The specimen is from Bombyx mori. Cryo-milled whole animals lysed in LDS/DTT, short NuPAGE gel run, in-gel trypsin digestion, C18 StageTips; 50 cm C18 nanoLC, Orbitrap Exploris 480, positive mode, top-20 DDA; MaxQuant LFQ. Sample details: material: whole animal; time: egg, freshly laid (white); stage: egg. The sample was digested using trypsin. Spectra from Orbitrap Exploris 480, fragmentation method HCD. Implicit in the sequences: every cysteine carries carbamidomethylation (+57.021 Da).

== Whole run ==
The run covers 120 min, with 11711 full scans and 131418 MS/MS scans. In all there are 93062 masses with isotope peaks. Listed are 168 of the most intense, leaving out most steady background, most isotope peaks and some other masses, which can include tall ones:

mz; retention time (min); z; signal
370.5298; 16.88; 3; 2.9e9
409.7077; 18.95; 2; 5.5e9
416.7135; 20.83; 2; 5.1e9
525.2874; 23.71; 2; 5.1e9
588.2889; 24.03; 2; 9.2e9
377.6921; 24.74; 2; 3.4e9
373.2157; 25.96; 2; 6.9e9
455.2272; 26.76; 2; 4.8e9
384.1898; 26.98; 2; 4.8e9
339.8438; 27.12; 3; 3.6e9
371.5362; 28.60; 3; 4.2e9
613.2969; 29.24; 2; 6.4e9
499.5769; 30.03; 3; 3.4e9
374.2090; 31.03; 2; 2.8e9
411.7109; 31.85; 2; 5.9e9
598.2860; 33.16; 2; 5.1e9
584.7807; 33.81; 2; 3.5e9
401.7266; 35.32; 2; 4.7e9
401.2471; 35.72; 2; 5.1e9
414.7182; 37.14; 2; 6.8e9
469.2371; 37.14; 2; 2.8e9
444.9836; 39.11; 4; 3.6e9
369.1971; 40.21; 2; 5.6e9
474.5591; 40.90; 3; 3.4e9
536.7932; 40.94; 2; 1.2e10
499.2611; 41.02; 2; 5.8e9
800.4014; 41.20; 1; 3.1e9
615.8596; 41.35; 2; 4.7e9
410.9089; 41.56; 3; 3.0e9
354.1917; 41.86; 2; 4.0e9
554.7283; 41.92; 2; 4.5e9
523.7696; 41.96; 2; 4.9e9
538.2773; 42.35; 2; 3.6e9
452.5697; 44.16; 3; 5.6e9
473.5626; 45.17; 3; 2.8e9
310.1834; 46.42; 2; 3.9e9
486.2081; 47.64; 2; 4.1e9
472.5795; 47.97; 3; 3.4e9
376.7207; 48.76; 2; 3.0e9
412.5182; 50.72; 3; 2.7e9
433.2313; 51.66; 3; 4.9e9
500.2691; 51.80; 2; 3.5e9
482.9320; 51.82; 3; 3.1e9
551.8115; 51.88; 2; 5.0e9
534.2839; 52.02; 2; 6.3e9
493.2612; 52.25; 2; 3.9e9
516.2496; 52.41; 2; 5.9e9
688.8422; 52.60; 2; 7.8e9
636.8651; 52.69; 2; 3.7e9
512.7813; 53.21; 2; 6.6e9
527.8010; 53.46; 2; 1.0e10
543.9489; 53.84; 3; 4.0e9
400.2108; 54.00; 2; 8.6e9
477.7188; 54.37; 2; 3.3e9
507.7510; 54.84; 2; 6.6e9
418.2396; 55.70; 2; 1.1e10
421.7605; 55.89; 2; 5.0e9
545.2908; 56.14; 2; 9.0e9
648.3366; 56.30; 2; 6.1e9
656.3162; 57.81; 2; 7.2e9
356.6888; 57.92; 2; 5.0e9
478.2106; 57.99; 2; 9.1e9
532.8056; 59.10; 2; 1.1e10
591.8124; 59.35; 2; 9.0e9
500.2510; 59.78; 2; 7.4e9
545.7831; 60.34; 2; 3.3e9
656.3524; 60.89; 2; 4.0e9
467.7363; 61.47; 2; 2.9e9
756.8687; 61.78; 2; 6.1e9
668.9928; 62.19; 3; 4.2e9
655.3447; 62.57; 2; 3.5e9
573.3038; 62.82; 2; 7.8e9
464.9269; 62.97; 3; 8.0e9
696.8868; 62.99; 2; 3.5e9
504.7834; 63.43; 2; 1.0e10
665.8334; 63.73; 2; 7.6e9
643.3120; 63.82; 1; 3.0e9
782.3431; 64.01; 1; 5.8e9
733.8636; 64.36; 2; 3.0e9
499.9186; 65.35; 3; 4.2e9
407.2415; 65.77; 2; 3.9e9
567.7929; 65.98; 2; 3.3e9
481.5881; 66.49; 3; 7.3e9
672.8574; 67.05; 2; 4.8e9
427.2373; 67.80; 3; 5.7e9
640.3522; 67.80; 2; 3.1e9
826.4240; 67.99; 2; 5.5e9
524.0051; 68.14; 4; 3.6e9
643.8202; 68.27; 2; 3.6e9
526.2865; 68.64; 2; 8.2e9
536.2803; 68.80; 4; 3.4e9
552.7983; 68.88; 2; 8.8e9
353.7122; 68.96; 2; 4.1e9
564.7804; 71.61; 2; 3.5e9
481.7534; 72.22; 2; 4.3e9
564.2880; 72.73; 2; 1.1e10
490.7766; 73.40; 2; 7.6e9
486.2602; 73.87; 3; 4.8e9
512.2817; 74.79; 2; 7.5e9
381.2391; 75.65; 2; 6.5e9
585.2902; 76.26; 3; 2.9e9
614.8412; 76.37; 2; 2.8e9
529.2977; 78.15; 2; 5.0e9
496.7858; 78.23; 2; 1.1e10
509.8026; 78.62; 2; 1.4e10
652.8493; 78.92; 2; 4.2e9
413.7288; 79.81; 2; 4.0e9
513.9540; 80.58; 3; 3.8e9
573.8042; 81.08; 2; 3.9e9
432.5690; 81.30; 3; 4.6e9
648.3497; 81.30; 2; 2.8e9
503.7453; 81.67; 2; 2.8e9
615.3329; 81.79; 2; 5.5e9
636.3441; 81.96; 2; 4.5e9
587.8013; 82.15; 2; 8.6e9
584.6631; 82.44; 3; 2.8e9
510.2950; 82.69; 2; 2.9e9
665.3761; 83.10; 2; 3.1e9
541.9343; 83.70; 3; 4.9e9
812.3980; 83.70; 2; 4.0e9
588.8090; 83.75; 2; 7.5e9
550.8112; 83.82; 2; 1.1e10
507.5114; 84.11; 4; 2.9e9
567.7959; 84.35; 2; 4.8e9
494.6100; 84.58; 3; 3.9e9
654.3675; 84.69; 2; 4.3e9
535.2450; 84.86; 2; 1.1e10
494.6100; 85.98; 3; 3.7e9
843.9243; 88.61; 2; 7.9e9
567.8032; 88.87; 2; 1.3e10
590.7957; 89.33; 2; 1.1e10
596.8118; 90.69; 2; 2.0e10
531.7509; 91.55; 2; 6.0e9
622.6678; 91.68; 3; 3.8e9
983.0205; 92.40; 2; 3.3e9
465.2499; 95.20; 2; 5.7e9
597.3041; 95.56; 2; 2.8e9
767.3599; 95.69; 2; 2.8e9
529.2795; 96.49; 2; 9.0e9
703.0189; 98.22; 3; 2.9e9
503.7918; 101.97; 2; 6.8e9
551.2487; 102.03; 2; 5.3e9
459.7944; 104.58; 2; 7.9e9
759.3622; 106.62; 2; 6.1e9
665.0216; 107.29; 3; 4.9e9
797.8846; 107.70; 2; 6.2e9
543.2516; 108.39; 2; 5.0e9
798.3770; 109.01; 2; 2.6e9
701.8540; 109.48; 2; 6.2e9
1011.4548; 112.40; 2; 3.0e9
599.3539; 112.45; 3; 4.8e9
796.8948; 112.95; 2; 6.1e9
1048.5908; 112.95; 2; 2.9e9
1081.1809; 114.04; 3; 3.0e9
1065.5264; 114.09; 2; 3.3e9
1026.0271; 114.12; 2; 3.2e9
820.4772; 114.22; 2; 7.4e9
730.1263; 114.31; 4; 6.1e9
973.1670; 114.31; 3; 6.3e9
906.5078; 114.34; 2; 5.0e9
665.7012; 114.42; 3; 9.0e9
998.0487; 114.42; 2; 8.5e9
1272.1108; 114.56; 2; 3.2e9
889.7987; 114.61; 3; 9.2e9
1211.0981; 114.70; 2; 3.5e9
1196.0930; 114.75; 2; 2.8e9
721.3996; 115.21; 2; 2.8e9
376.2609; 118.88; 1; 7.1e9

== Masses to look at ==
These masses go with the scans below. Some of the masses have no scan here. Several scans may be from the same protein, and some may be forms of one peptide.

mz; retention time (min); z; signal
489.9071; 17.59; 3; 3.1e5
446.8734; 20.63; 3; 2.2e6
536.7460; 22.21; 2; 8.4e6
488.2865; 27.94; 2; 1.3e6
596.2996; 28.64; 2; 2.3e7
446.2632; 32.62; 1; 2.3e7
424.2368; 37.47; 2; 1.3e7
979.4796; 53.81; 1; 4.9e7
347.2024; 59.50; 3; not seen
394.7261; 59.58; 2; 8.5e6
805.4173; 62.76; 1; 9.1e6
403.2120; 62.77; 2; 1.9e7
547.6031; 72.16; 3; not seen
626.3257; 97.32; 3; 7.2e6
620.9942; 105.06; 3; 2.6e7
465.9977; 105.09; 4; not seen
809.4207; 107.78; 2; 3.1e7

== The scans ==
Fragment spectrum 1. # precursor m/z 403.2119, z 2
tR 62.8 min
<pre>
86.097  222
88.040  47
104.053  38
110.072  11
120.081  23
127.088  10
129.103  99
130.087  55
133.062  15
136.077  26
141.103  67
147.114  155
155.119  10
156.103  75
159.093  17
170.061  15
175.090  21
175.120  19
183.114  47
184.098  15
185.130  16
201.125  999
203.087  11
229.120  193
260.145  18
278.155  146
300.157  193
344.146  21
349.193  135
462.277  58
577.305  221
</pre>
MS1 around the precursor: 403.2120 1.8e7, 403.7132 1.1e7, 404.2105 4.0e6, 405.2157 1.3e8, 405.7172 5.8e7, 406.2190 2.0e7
Sequence: DIDIAMK (very strong, 99%)
From: 3-hydroxyacyl-CoA dehydrogenase (3HCD, E9NYX5)
Fragment ions: imm(L/I) 86.097 | a1 88.040 | imm(M) 104.053 | y1-H2O 129.103 | y1-NH3 130.087 | y1 147.114 | int AM-CO 175.090 | int IA 185.130 | a2 201.125 | int AM 203.087 | b2 229.120 | y2-H2O 260.145 | y2 278.155 | int DIA 300.157 | b3 344.146 | y3 349.193 | y4 462.277 | y5 577.305

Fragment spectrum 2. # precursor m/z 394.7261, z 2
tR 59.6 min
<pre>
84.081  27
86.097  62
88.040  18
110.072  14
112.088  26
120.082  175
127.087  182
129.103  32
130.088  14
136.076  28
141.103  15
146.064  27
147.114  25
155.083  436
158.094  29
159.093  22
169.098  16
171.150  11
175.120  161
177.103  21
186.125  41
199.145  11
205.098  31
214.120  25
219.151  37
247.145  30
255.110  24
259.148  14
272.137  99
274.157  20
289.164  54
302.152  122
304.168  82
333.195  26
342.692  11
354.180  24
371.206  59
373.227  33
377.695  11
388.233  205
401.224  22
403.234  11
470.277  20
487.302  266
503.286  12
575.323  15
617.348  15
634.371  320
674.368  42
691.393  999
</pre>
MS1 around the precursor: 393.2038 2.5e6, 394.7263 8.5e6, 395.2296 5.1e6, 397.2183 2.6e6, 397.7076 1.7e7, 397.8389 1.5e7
Sequence: PGFVVNR (very strong, 99%)
From: 3-hydroxyacyl-CoA dehydrogenase (3HCD, E9NYX5)
Fragment ions: imm(R-NH3) 112.088 | imm(F) 120.082 | a2 127.087 | b2 155.083 | y1-NH3 158.094 | int VV-CO 171.150 | y1 175.120 | int GF-CO 177.103 | int VN-CO 186.125 | int VV 199.145 | int GF 205.098 | int VN 214.120 | int FV-CO 219.151 | int FV 247.145 | y2-NH3 272.137 | a3 274.157 | y2 289.164 | b3 302.152 | int GFV 304.168 | y3-NH3 371.206 | a4 373.227 | y3 388.233 | b4 401.224 | int GFVV 403.234 | y4-NH3 470.277 | y4 487.302 | y5-NH3 617.348 | y5 634.371 | y6-NH3 674.368 | y6 691.393

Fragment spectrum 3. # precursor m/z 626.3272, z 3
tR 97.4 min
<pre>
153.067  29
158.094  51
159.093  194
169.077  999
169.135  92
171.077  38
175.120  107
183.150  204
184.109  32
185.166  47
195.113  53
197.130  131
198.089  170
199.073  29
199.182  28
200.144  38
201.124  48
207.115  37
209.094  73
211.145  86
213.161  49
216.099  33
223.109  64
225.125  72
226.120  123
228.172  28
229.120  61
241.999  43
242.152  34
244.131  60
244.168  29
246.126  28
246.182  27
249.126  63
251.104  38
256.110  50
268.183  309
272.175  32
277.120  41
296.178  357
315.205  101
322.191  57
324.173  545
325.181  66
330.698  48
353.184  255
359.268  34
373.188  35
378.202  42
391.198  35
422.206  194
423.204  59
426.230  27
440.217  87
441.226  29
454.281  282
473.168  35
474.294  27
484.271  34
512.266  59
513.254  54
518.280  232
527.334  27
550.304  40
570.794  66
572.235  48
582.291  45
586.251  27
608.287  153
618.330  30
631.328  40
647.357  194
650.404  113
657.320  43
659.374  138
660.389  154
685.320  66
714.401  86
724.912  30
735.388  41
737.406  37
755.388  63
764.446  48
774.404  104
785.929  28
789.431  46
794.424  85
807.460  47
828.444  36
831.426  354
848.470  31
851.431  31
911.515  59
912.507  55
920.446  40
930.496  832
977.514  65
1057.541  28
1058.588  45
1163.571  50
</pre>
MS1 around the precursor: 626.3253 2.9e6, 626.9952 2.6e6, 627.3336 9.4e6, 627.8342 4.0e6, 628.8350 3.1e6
Sequence: DKFGGLHFFNPVPVM[+15.9949]R (strong, 90%)
From: 3-hydroxyacyl-CoA dehydrogenase (3HCD, E9NYX5)
Fragment ions: y2-NH3++ 153.067 | y1-NH3 158.094 | y1 175.120 | b4-NH3++ 216.099 | b2-H2O 226.120 | b2 244.131 | b3-H2O 373.188 | b7++ 378.202 | b3 391.198 | y4-CH4SO 454.281 | y4 518.280 | b10++ 582.291 | b6 618.330 | y6-CH4SO 650.404 | y6 714.401 | b7 755.388 | y7-CH4SO 764.446 | y7 828.444 | y8-CH4SO 911.515 | y9-CH4SO 1058.588 | b10 1163.571

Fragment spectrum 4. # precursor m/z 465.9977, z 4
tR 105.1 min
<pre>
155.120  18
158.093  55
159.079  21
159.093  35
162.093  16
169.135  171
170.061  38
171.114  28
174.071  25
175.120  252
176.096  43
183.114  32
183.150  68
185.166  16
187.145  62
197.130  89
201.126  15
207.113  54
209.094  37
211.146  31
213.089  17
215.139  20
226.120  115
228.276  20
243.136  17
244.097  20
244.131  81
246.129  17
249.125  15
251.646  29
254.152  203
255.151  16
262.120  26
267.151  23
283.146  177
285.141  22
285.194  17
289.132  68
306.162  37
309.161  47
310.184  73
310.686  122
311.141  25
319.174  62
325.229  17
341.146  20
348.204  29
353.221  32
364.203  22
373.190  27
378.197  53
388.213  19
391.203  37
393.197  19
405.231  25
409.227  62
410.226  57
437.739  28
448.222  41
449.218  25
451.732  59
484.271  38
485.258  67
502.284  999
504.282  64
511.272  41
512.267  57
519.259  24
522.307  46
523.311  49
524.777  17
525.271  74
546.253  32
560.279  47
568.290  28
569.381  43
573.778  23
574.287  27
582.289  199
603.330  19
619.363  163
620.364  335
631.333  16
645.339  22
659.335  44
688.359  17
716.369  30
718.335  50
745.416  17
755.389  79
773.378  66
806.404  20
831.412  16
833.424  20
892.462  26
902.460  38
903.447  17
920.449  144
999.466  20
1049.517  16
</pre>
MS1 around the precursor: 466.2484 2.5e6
Relative to scan 3, the neutral mass is about 16.00 Da lighter. Shared peaks include that scan's b2, b3, b7, b7++, b10++ and y1. Moved by the same mass: that scan's y4 to 502.284.
Sequence: DKFGGLHFFNPVPVMR (very strong, 99%)
From: 3-hydroxyacyl-CoA dehydrogenase (3HCD, E9NYX5)
Fragment ions: y1-NH3 158.093 | y1 175.120 | b2-H2O 226.120 | b2 244.131 | y4++ 251.646 | int FGG 262.120 | y2-NH3 289.132 | y2 306.162 | b3-H2O 373.190 | b7++ 378.197 | b3 391.203 | y3 405.231 | b4 448.222 | b8++ 451.732 | y4-H2O 484.271 | y4-NH3 485.258 | y4 502.284 | b9++ 525.271 | int HFFN 546.253 | b10-NH3++ 573.778 | b10++ 582.289 | b7 755.389 | b8 902.460

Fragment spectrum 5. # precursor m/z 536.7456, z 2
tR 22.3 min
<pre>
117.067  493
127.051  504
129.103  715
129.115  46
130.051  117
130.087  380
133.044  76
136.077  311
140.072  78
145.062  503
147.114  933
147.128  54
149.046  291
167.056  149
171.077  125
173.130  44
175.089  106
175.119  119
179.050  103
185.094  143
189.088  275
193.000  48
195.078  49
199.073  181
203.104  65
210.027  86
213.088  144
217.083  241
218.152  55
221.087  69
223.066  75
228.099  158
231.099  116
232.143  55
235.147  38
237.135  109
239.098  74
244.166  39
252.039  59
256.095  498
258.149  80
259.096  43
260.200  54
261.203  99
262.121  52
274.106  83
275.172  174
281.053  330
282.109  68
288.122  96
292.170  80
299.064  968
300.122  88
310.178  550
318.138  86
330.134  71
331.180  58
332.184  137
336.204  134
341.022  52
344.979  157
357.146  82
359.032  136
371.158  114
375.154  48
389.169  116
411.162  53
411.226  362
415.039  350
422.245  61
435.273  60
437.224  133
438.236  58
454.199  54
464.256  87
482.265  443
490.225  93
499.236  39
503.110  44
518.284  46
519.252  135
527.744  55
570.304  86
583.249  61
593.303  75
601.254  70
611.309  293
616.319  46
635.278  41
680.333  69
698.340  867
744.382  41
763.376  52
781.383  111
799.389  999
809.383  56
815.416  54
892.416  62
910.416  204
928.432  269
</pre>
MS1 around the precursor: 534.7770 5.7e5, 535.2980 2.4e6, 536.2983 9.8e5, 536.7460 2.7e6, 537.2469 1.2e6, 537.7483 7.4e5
Sequence: GSETSEATYK (very strong, 99%)
From: 3-hydroxyacyl-CoA dehydrogenase (3HCD, E9NYX5)
Fragment ions: a2 117.067 | b2-H2O 127.051 | y1-H2O 129.103 | y1-NH3 130.087 | imm(Y) 136.077 | b2 145.062 | y1 147.114 | int TS-H2O 171.077 | int TS 189.088 | int SE-H2O 199.073 | int ET-CO 203.104 | int ET-H2O 213.088 | int SE 217.083 | int ET 231.099 | b3-H2O 256.095 | b3 274.106 | int SEA 288.122 | y2-H2O 292.170 | y2 310.178 | b4-H2O 357.146 | b4 375.154 | int TSEA 389.169 | y3 411.226 | y4-H2O 464.256 | y4 482.265 | y9-H2O++ 499.236 | p-H2O++ 527.744 | y5-H2O 593.303 | y5 611.309 | y6-H2O 680.333 | y6 698.340 | y7-H2O 781.383 | y7 799.389 | y8-H2O 910.416 | y8 928.432

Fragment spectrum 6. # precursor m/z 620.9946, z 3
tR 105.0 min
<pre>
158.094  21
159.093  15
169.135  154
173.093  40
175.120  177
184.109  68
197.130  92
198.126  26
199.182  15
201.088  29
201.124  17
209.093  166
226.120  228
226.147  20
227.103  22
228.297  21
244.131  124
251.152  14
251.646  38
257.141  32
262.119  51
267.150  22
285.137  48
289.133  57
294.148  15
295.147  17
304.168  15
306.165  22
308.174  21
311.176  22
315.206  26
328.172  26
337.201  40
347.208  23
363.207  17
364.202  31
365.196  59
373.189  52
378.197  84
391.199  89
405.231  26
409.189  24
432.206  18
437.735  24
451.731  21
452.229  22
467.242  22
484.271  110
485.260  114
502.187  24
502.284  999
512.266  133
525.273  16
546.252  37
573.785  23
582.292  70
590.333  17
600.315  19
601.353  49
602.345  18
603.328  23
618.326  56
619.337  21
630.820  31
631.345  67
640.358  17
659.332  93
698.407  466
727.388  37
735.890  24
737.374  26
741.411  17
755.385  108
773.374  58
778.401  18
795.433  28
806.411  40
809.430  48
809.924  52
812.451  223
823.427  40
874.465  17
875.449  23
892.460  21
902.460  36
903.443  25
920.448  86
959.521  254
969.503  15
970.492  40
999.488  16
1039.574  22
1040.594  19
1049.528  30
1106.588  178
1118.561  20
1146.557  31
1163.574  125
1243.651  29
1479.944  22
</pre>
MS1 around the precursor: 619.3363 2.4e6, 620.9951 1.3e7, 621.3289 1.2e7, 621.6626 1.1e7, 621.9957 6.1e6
The same neutral mass as scan 4, in a different charge state and at about the same time. Recurring here: that scan's b8++, b9++, b10++, y1, y2, y3, y4 and y4++.
Sequence: DKFGGLHFFNPVPVMR (very strong, 99%)
From: 3-hydroxyacyl-CoA dehydrogenase (3HCD, E9NYX5)
Fragment ions: y1-NH3 158.094 | int PV-CO 169.135 | y1 175.120 | int PV 197.130 | b2-H2O 226.120 | b2-NH3 227.103 | b2 244.131 | int LH 251.152 | y4++ 251.646 | int HF-CO 257.141 | int FN 262.119 | int FF-CO 267.150 | int HF 285.137 | y2-NH3 289.133 | int FF 295.147 | y2 306.165 | int GLH 308.174 | int NPV 311.176 | int PVM 328.172 | a3 363.207 | int GGLH 365.196 | b3-H2O 373.189 | b7++ 378.197 | b3 391.199 | y3 405.231 | int FFN 409.189 | int HFF 432.206 | b8++ 451.731 | b8++ 13C 452.229 | y4-H2O 484.271 | y4-NH3 485.260 | y4 502.284 | b9++ 525.273 | int HFFN 546.252 | b10++ 582.292 | a6 590.333 | b6-H2O 600.315 | y5 601.353 | b6 618.326 | b11++ 630.820 | y6 698.407 | y13-NH3++ 727.388 | y13++ 735.890 | b7-H2O 737.374 | b7 755.385 | y7-NH3 795.433 | y14++ 809.430 | y7 812.451 | a8 874.465 | b8 902.460 | y8 959.521 | b9 1049.528 | y9 1106.588 | b10-NH3 1146.557 | b10 1163.574 | y10 1243.651

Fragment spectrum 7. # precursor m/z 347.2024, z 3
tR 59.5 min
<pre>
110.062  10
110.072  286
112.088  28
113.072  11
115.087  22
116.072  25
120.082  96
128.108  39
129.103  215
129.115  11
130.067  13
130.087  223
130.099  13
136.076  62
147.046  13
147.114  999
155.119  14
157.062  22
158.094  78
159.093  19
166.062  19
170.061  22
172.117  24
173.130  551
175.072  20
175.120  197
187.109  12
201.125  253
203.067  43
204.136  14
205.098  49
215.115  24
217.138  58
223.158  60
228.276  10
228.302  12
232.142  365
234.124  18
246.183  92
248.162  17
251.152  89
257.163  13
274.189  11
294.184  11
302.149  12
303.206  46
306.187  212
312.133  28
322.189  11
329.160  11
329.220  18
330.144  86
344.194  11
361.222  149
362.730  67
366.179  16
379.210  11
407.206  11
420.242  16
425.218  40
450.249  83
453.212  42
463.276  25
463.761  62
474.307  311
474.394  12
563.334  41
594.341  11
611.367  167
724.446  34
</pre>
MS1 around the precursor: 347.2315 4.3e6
Sequence: LSDLHLSVR (very strong, 99%)
From: Protein kinase C and casein kinase substrate in neurons protein 1 (A0A8R2M0T2)
Fragment ions: imm(H) 110.072 | imm(R-NH3) 112.088 | imm(R) 129.115 | y1-NH3 158.094 | a2 173.130 | int SD-CO 175.072 | y1 175.120 | int SV 187.109 | b2 201.125 | int SD 203.067 | int LH-CO 223.158 | int LH 251.152 | y2-NH3 257.163 | y2 274.189 | y5++ 306.187 | y3-NH3 344.194 | y3 361.222 | y6++ 362.730 | int DLH 366.179 | y7++ 420.242 | int SDLH 453.212 | y8++ 463.761 | y4 474.307 | y5-NH3 594.341 | y5 611.367 | y6 724.446

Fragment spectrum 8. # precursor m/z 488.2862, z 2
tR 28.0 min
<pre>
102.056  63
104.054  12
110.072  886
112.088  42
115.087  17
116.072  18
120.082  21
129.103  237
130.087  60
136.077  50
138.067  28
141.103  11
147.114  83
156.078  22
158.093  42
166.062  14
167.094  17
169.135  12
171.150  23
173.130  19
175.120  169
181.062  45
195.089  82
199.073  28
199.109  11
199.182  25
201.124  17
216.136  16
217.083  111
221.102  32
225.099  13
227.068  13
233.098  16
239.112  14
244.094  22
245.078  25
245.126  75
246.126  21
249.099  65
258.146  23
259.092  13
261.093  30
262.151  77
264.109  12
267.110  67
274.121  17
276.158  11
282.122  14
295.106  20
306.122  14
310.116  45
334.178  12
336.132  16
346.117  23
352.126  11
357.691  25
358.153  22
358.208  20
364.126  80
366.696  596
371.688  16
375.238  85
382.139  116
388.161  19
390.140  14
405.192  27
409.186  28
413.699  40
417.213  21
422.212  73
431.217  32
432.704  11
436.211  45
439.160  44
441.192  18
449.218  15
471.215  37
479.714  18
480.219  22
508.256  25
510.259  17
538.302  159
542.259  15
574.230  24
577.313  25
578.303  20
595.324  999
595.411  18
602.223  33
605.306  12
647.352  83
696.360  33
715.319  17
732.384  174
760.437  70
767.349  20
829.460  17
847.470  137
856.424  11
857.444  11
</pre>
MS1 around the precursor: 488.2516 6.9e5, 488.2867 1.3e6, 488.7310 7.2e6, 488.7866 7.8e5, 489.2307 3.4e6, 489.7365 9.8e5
Sequence: KSIGTNLSR (strong, 90%)
From: 3-hydroxyacyl-CoA dehydrogenase (3HCD, E9NYX5)
Fragment ions: imm(R-NH3) 112.088 | y1-NH3 158.093 | y1 175.120 | b2-NH3 199.109 | b2 216.136 | y2-NH3 245.126 | y2 262.151 | y3-NH3 358.208 | y3 375.238 | y6 647.352 | y7 760.437 | y8-H2O 829.460 | y8 847.470
Apparently also in the isolation window: DEHGYISR (2+), giving b2 245.078 | b3 382.139 | b4 439.160 | y4 538.302 | y5 595.324 | b5 602.223 | y6 732.384

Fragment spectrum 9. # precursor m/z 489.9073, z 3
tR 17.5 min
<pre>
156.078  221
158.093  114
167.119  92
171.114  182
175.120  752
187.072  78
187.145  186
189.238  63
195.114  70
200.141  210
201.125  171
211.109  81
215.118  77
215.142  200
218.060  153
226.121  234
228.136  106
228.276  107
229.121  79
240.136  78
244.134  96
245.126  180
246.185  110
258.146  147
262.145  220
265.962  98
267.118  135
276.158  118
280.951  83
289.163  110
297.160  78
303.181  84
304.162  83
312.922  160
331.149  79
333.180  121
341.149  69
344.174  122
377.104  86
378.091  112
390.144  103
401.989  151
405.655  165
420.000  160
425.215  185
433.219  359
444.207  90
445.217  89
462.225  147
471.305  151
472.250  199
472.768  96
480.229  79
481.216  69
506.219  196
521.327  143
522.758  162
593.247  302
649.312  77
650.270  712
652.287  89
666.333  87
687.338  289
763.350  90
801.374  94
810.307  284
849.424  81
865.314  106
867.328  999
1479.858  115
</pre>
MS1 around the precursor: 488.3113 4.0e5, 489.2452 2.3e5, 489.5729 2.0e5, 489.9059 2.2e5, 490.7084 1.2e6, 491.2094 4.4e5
Sequence: KMYKDNPQEGEK with an M+1 precursor (strong, 90%)
From: 3-hydroxyacyl-CoA dehydrogenase (3HCD, E9NYX5)
Fragment ions: y2-H2O 258.146 | y2 276.158 | y3 333.180 | y6++ 344.174 | y4 462.225 | y9++ 522.758 | b5-NH3 649.312 | b11-NH3++ 652.287 | b5 666.333 | y6 687.338 | b6-NH3 763.350 | y7 801.374

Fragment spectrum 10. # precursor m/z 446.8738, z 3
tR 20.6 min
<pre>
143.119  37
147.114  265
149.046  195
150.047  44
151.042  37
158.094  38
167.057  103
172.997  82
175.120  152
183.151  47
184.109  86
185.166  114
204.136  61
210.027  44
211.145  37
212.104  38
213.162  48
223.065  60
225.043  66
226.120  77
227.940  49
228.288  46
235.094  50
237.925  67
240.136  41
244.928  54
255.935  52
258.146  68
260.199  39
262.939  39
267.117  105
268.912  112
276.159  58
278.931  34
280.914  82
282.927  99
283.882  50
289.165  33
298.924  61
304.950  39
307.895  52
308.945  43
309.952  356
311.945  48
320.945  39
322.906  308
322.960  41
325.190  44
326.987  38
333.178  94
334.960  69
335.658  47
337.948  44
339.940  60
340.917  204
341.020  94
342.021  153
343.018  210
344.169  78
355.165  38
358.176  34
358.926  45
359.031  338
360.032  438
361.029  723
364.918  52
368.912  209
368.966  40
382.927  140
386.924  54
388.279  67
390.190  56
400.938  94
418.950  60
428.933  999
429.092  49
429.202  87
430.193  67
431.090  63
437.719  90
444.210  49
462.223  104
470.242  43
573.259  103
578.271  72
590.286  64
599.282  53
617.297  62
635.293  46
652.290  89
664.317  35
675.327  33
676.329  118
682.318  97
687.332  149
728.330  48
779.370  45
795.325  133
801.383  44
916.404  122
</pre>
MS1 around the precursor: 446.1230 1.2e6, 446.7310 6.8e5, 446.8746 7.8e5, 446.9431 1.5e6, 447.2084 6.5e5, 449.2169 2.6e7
Sequence: MYKDNPQEGEK (strong, 90%)
From: 3-hydroxyacyl-CoA dehydrogenase (3HCD, E9NYX5)
Fragment ions: y1 147.114 | b3++ 212.104 | y2-H2O 258.146 | a2 267.117 | y2 276.159 | y3 333.178 | y6-NH3++ 335.658 | y6++ 344.169 | b7-H2O++ 430.193 | y4-H2O 444.210 | y4 462.223 | y5-NH3 573.259 | y5 590.286 | b5 652.290 | y6 687.332 | y7 801.383 | y8 916.404

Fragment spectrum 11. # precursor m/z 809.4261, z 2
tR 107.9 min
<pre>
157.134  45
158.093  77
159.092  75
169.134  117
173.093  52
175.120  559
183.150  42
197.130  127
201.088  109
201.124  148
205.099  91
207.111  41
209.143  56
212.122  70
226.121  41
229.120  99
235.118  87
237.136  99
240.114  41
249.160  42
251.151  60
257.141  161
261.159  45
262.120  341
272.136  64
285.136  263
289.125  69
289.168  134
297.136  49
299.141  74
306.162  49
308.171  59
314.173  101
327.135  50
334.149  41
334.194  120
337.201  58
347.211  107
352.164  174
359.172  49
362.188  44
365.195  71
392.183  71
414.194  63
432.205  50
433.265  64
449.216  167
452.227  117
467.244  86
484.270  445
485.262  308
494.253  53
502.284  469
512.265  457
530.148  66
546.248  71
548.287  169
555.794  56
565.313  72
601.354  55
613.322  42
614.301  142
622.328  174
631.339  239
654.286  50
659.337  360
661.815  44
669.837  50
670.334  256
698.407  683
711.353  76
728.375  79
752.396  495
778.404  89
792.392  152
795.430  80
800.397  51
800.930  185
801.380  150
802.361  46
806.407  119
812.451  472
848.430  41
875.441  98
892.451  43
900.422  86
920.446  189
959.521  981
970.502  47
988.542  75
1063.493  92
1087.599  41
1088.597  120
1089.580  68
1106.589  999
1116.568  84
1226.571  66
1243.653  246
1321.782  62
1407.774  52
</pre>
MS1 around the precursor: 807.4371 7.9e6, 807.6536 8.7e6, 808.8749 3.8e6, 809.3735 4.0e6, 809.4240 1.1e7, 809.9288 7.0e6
Relative to scan 4, this peptide measures about 243.12 Da lighter. Recurring here: that scan's y1, y2 and y4. Moved by the same mass: that scan's b4 to 205.099 (b2 here), b7 to 512.265 (b5 here), b8 to 659.337 (b6 here).
Sequence: FGGLHFFNPVPVMR (very strong, 99%)
From: 3-hydroxyacyl-CoA dehydrogenase (3HCD, E9NYX5)
Fragment ions: y1-NH3 158.093 | int PV-CO 169.134 | y1 175.120 | int PV 197.130 | b2 205.099 | int LH 251.151 | int HF-CO 257.141 | b3 262.120 | int HF 285.136 | y2 306.162 | int FNP 359.172 | int GGLH 365.195 | int HFF 432.205 | y4-H2O 484.270 | y4-NH3 485.262 | b5-H2O 494.253 | y4 502.284 | b5 512.265 | int HFFN 546.248 | y5 601.354 | y10++ 622.328 | a6 631.339 | b6 659.337 | y6 698.407 | a7 778.404 | y7-NH3 795.430 | b7 806.407 | y7 812.451 | a8 892.451 | b8 920.446 | y8 959.521 | y9 1106.589 | b10 1116.568 | y10 1243.653

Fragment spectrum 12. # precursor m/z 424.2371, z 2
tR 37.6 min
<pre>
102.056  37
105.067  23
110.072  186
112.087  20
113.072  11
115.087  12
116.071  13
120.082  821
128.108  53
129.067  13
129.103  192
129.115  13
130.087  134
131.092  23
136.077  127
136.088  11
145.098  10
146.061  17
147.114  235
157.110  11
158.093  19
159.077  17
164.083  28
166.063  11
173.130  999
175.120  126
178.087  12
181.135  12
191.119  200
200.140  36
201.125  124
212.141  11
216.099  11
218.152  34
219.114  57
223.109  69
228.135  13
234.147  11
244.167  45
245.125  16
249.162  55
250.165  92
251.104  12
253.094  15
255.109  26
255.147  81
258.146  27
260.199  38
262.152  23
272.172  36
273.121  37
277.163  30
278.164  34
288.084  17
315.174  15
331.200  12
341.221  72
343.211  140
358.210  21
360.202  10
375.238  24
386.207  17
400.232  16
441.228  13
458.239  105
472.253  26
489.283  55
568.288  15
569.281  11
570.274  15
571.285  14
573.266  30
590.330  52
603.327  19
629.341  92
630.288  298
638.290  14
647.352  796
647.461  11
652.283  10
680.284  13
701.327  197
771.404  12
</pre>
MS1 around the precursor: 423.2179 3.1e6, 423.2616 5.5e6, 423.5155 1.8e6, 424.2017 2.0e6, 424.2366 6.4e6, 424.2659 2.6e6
Against scan 8, this peptide measures about 128.10 Da lighter. Recurring here: scan 8's y1, y2, y3 and y6.
Sequence: SIGTNLSR (very strong, 99%)
From: 3-hydroxyacyl-CoA dehydrogenase (3HCD, E9NYX5)
Fragment ions: imm(R-NH3) 112.087 | imm(R) 129.115 | y1-H2O 157.110 | y1-NH3 158.093 | a2 173.130 | y1 175.120 | b2 201.125 | y2-NH3 245.125 | int GTN-H2O 255.109 | b3 258.146 | y2 262.152 | int GTN 273.121 | y6-H2O++ 315.174 | y3-NH3 358.210 | y3 375.238 | int IGTN 386.207 | y4-NH3 472.253 | y4 489.283 | y5 590.330 | y6-H2O 629.341 | y6 647.352

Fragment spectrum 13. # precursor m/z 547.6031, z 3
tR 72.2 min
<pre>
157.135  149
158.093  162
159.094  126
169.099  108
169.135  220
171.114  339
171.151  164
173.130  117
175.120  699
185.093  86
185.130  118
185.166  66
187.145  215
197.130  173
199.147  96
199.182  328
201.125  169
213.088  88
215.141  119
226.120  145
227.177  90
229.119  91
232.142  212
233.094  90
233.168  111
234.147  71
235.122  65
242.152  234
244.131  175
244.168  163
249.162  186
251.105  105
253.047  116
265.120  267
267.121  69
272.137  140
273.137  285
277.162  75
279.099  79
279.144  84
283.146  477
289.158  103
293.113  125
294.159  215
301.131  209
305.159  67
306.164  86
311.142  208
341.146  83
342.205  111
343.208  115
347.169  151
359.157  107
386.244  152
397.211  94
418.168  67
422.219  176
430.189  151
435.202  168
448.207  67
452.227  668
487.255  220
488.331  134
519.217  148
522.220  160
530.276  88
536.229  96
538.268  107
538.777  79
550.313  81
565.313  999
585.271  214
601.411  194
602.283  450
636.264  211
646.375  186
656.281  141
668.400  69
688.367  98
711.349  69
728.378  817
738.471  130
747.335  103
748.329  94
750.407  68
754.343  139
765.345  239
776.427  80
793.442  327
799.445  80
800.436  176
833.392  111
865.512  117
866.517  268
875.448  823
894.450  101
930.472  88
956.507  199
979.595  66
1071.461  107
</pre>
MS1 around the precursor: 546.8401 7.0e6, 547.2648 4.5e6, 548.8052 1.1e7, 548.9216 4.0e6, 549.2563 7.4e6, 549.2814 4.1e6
Sequence: DKKDWVASGNFSMR (weak, 60%); another sequence or form (weak, 40%)
From: ABC-type xenobiotic transporter (A0A8R2AMV8), if the peptide is right
Fragment ions: y1-NH3 158.093 | imm(W) 159.094 | y1 175.120 | b2-H2O 226.120 | b4-H2O++ 235.122 | b2 244.131 | y2 306.164 | y6-H2O++ 347.169 | b7++ 422.219 | y8++ 435.202 | b4 487.255 | b8 930.472

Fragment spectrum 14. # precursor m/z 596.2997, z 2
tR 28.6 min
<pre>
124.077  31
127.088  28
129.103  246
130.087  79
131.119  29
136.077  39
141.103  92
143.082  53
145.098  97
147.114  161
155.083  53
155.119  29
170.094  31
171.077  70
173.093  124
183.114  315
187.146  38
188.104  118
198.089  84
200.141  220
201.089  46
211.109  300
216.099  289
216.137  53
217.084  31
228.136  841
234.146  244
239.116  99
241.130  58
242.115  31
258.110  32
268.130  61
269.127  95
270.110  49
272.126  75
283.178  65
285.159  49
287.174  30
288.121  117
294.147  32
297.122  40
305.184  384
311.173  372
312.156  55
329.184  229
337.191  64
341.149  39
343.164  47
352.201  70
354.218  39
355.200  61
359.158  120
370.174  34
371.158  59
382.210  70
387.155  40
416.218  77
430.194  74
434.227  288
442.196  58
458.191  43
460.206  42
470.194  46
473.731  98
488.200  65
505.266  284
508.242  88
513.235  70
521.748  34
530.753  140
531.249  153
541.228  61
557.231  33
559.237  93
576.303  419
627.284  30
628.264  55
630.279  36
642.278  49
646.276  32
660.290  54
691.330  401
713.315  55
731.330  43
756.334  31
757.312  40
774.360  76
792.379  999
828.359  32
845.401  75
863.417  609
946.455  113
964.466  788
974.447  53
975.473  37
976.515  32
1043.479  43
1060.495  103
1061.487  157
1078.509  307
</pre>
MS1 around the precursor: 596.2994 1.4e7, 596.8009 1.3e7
Sequence: INTATDAAEASK (very strong, 99%)
From: 3-hydroxyacyl-CoA dehydrogenase (3HCD, E9NYX5)
Fragment ions: y1-H2O 129.103 | y1-NH3 130.087 | int AA 143.082 | int TA-CO 145.098 | y1 147.114 | int TA-H2O 155.083 | int TA 173.093 | int NT-CO 188.104 | int NT-H2O 198.089 | a2 200.141 | int AE 201.089 | b2-NH3 211.109 | int NT 216.099 | y2-H2O 216.137 | int TD 217.084 | b2 228.136 | y2 234.146 | int DAA 258.110 | int ATD-H2O 270.110 | int AAE 272.126 | y3-H2O 287.174 | int ATD 288.121 | y3 305.184 | b3-H2O 311.173 | b3-NH3 312.156 | b3 329.184 | int AAEA 343.164 | int ATDA 359.158 | b4-H2O 382.210 | int DAAE 387.155 | y4-H2O 416.218 | y4 434.227 | y10-H2O++ 473.731 | y5 505.266 | y11-H2O++ 530.753 | y11-NH3++ 531.249 | y6 576.303 | y7 691.330 | y8 792.379 | y9-H2O 845.401 | y9 863.417 | y10-H2O 946.455 | y10 964.466 | y11-H2O 1060.495 | y11-NH3 1061.487 | y11 1078.509

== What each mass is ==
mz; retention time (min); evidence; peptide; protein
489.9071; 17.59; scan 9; KMYKDNPQEGEK with an M+1 precursor; 3HCD
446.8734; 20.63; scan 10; MYKDNPQEGEK; 3HCD
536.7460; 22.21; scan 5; GSETSEATYK; 3HCD
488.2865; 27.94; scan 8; KSIGTNLSR; 3HCD
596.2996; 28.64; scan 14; INTATDAAEASK; 3HCD
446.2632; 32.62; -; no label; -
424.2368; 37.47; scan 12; SIGTNLSR; 3HCD
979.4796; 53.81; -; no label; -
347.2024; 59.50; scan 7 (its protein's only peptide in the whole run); LSDLHLSVR; Protein kinase C and casein kinase substrate in neurons protein 1 (A0A8R2M0T2) (rests on one peptide)
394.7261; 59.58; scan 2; PGFVVNR; 3HCD
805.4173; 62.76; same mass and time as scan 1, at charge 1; DIDIAMK; 3HCD
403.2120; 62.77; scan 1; DIDIAMK; 3HCD
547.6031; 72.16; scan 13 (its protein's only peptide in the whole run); DKKDWVASGNFSMR (uncertain); ABC-type xenobiotic transporter (A0A8R2AMV8), if the peptide is right (rests on one peptide)
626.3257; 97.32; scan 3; DKFGGLHFFNPVPVM[+15.9949]R; 3HCD
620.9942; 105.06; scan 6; DKFGGLHFFNPVPVMR; 3HCD
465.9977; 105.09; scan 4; DKFGGLHFFNPVPVMR; 3HCD
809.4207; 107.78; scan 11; FGGLHFFNPVPVMR; 3HCD

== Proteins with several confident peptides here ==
- Scans 1, 2, 3, 4, 5, 6, 8, 9, 10, 11, 12 and 14: 10 peptides of 3-hydroxyacyl-CoA dehydrogenase (3HCD, E9NYX5). These scans cover residues 62-70, 74-85, 94-105, 158-173, 180-189, 209-215 and 237-243 of its 310 residues.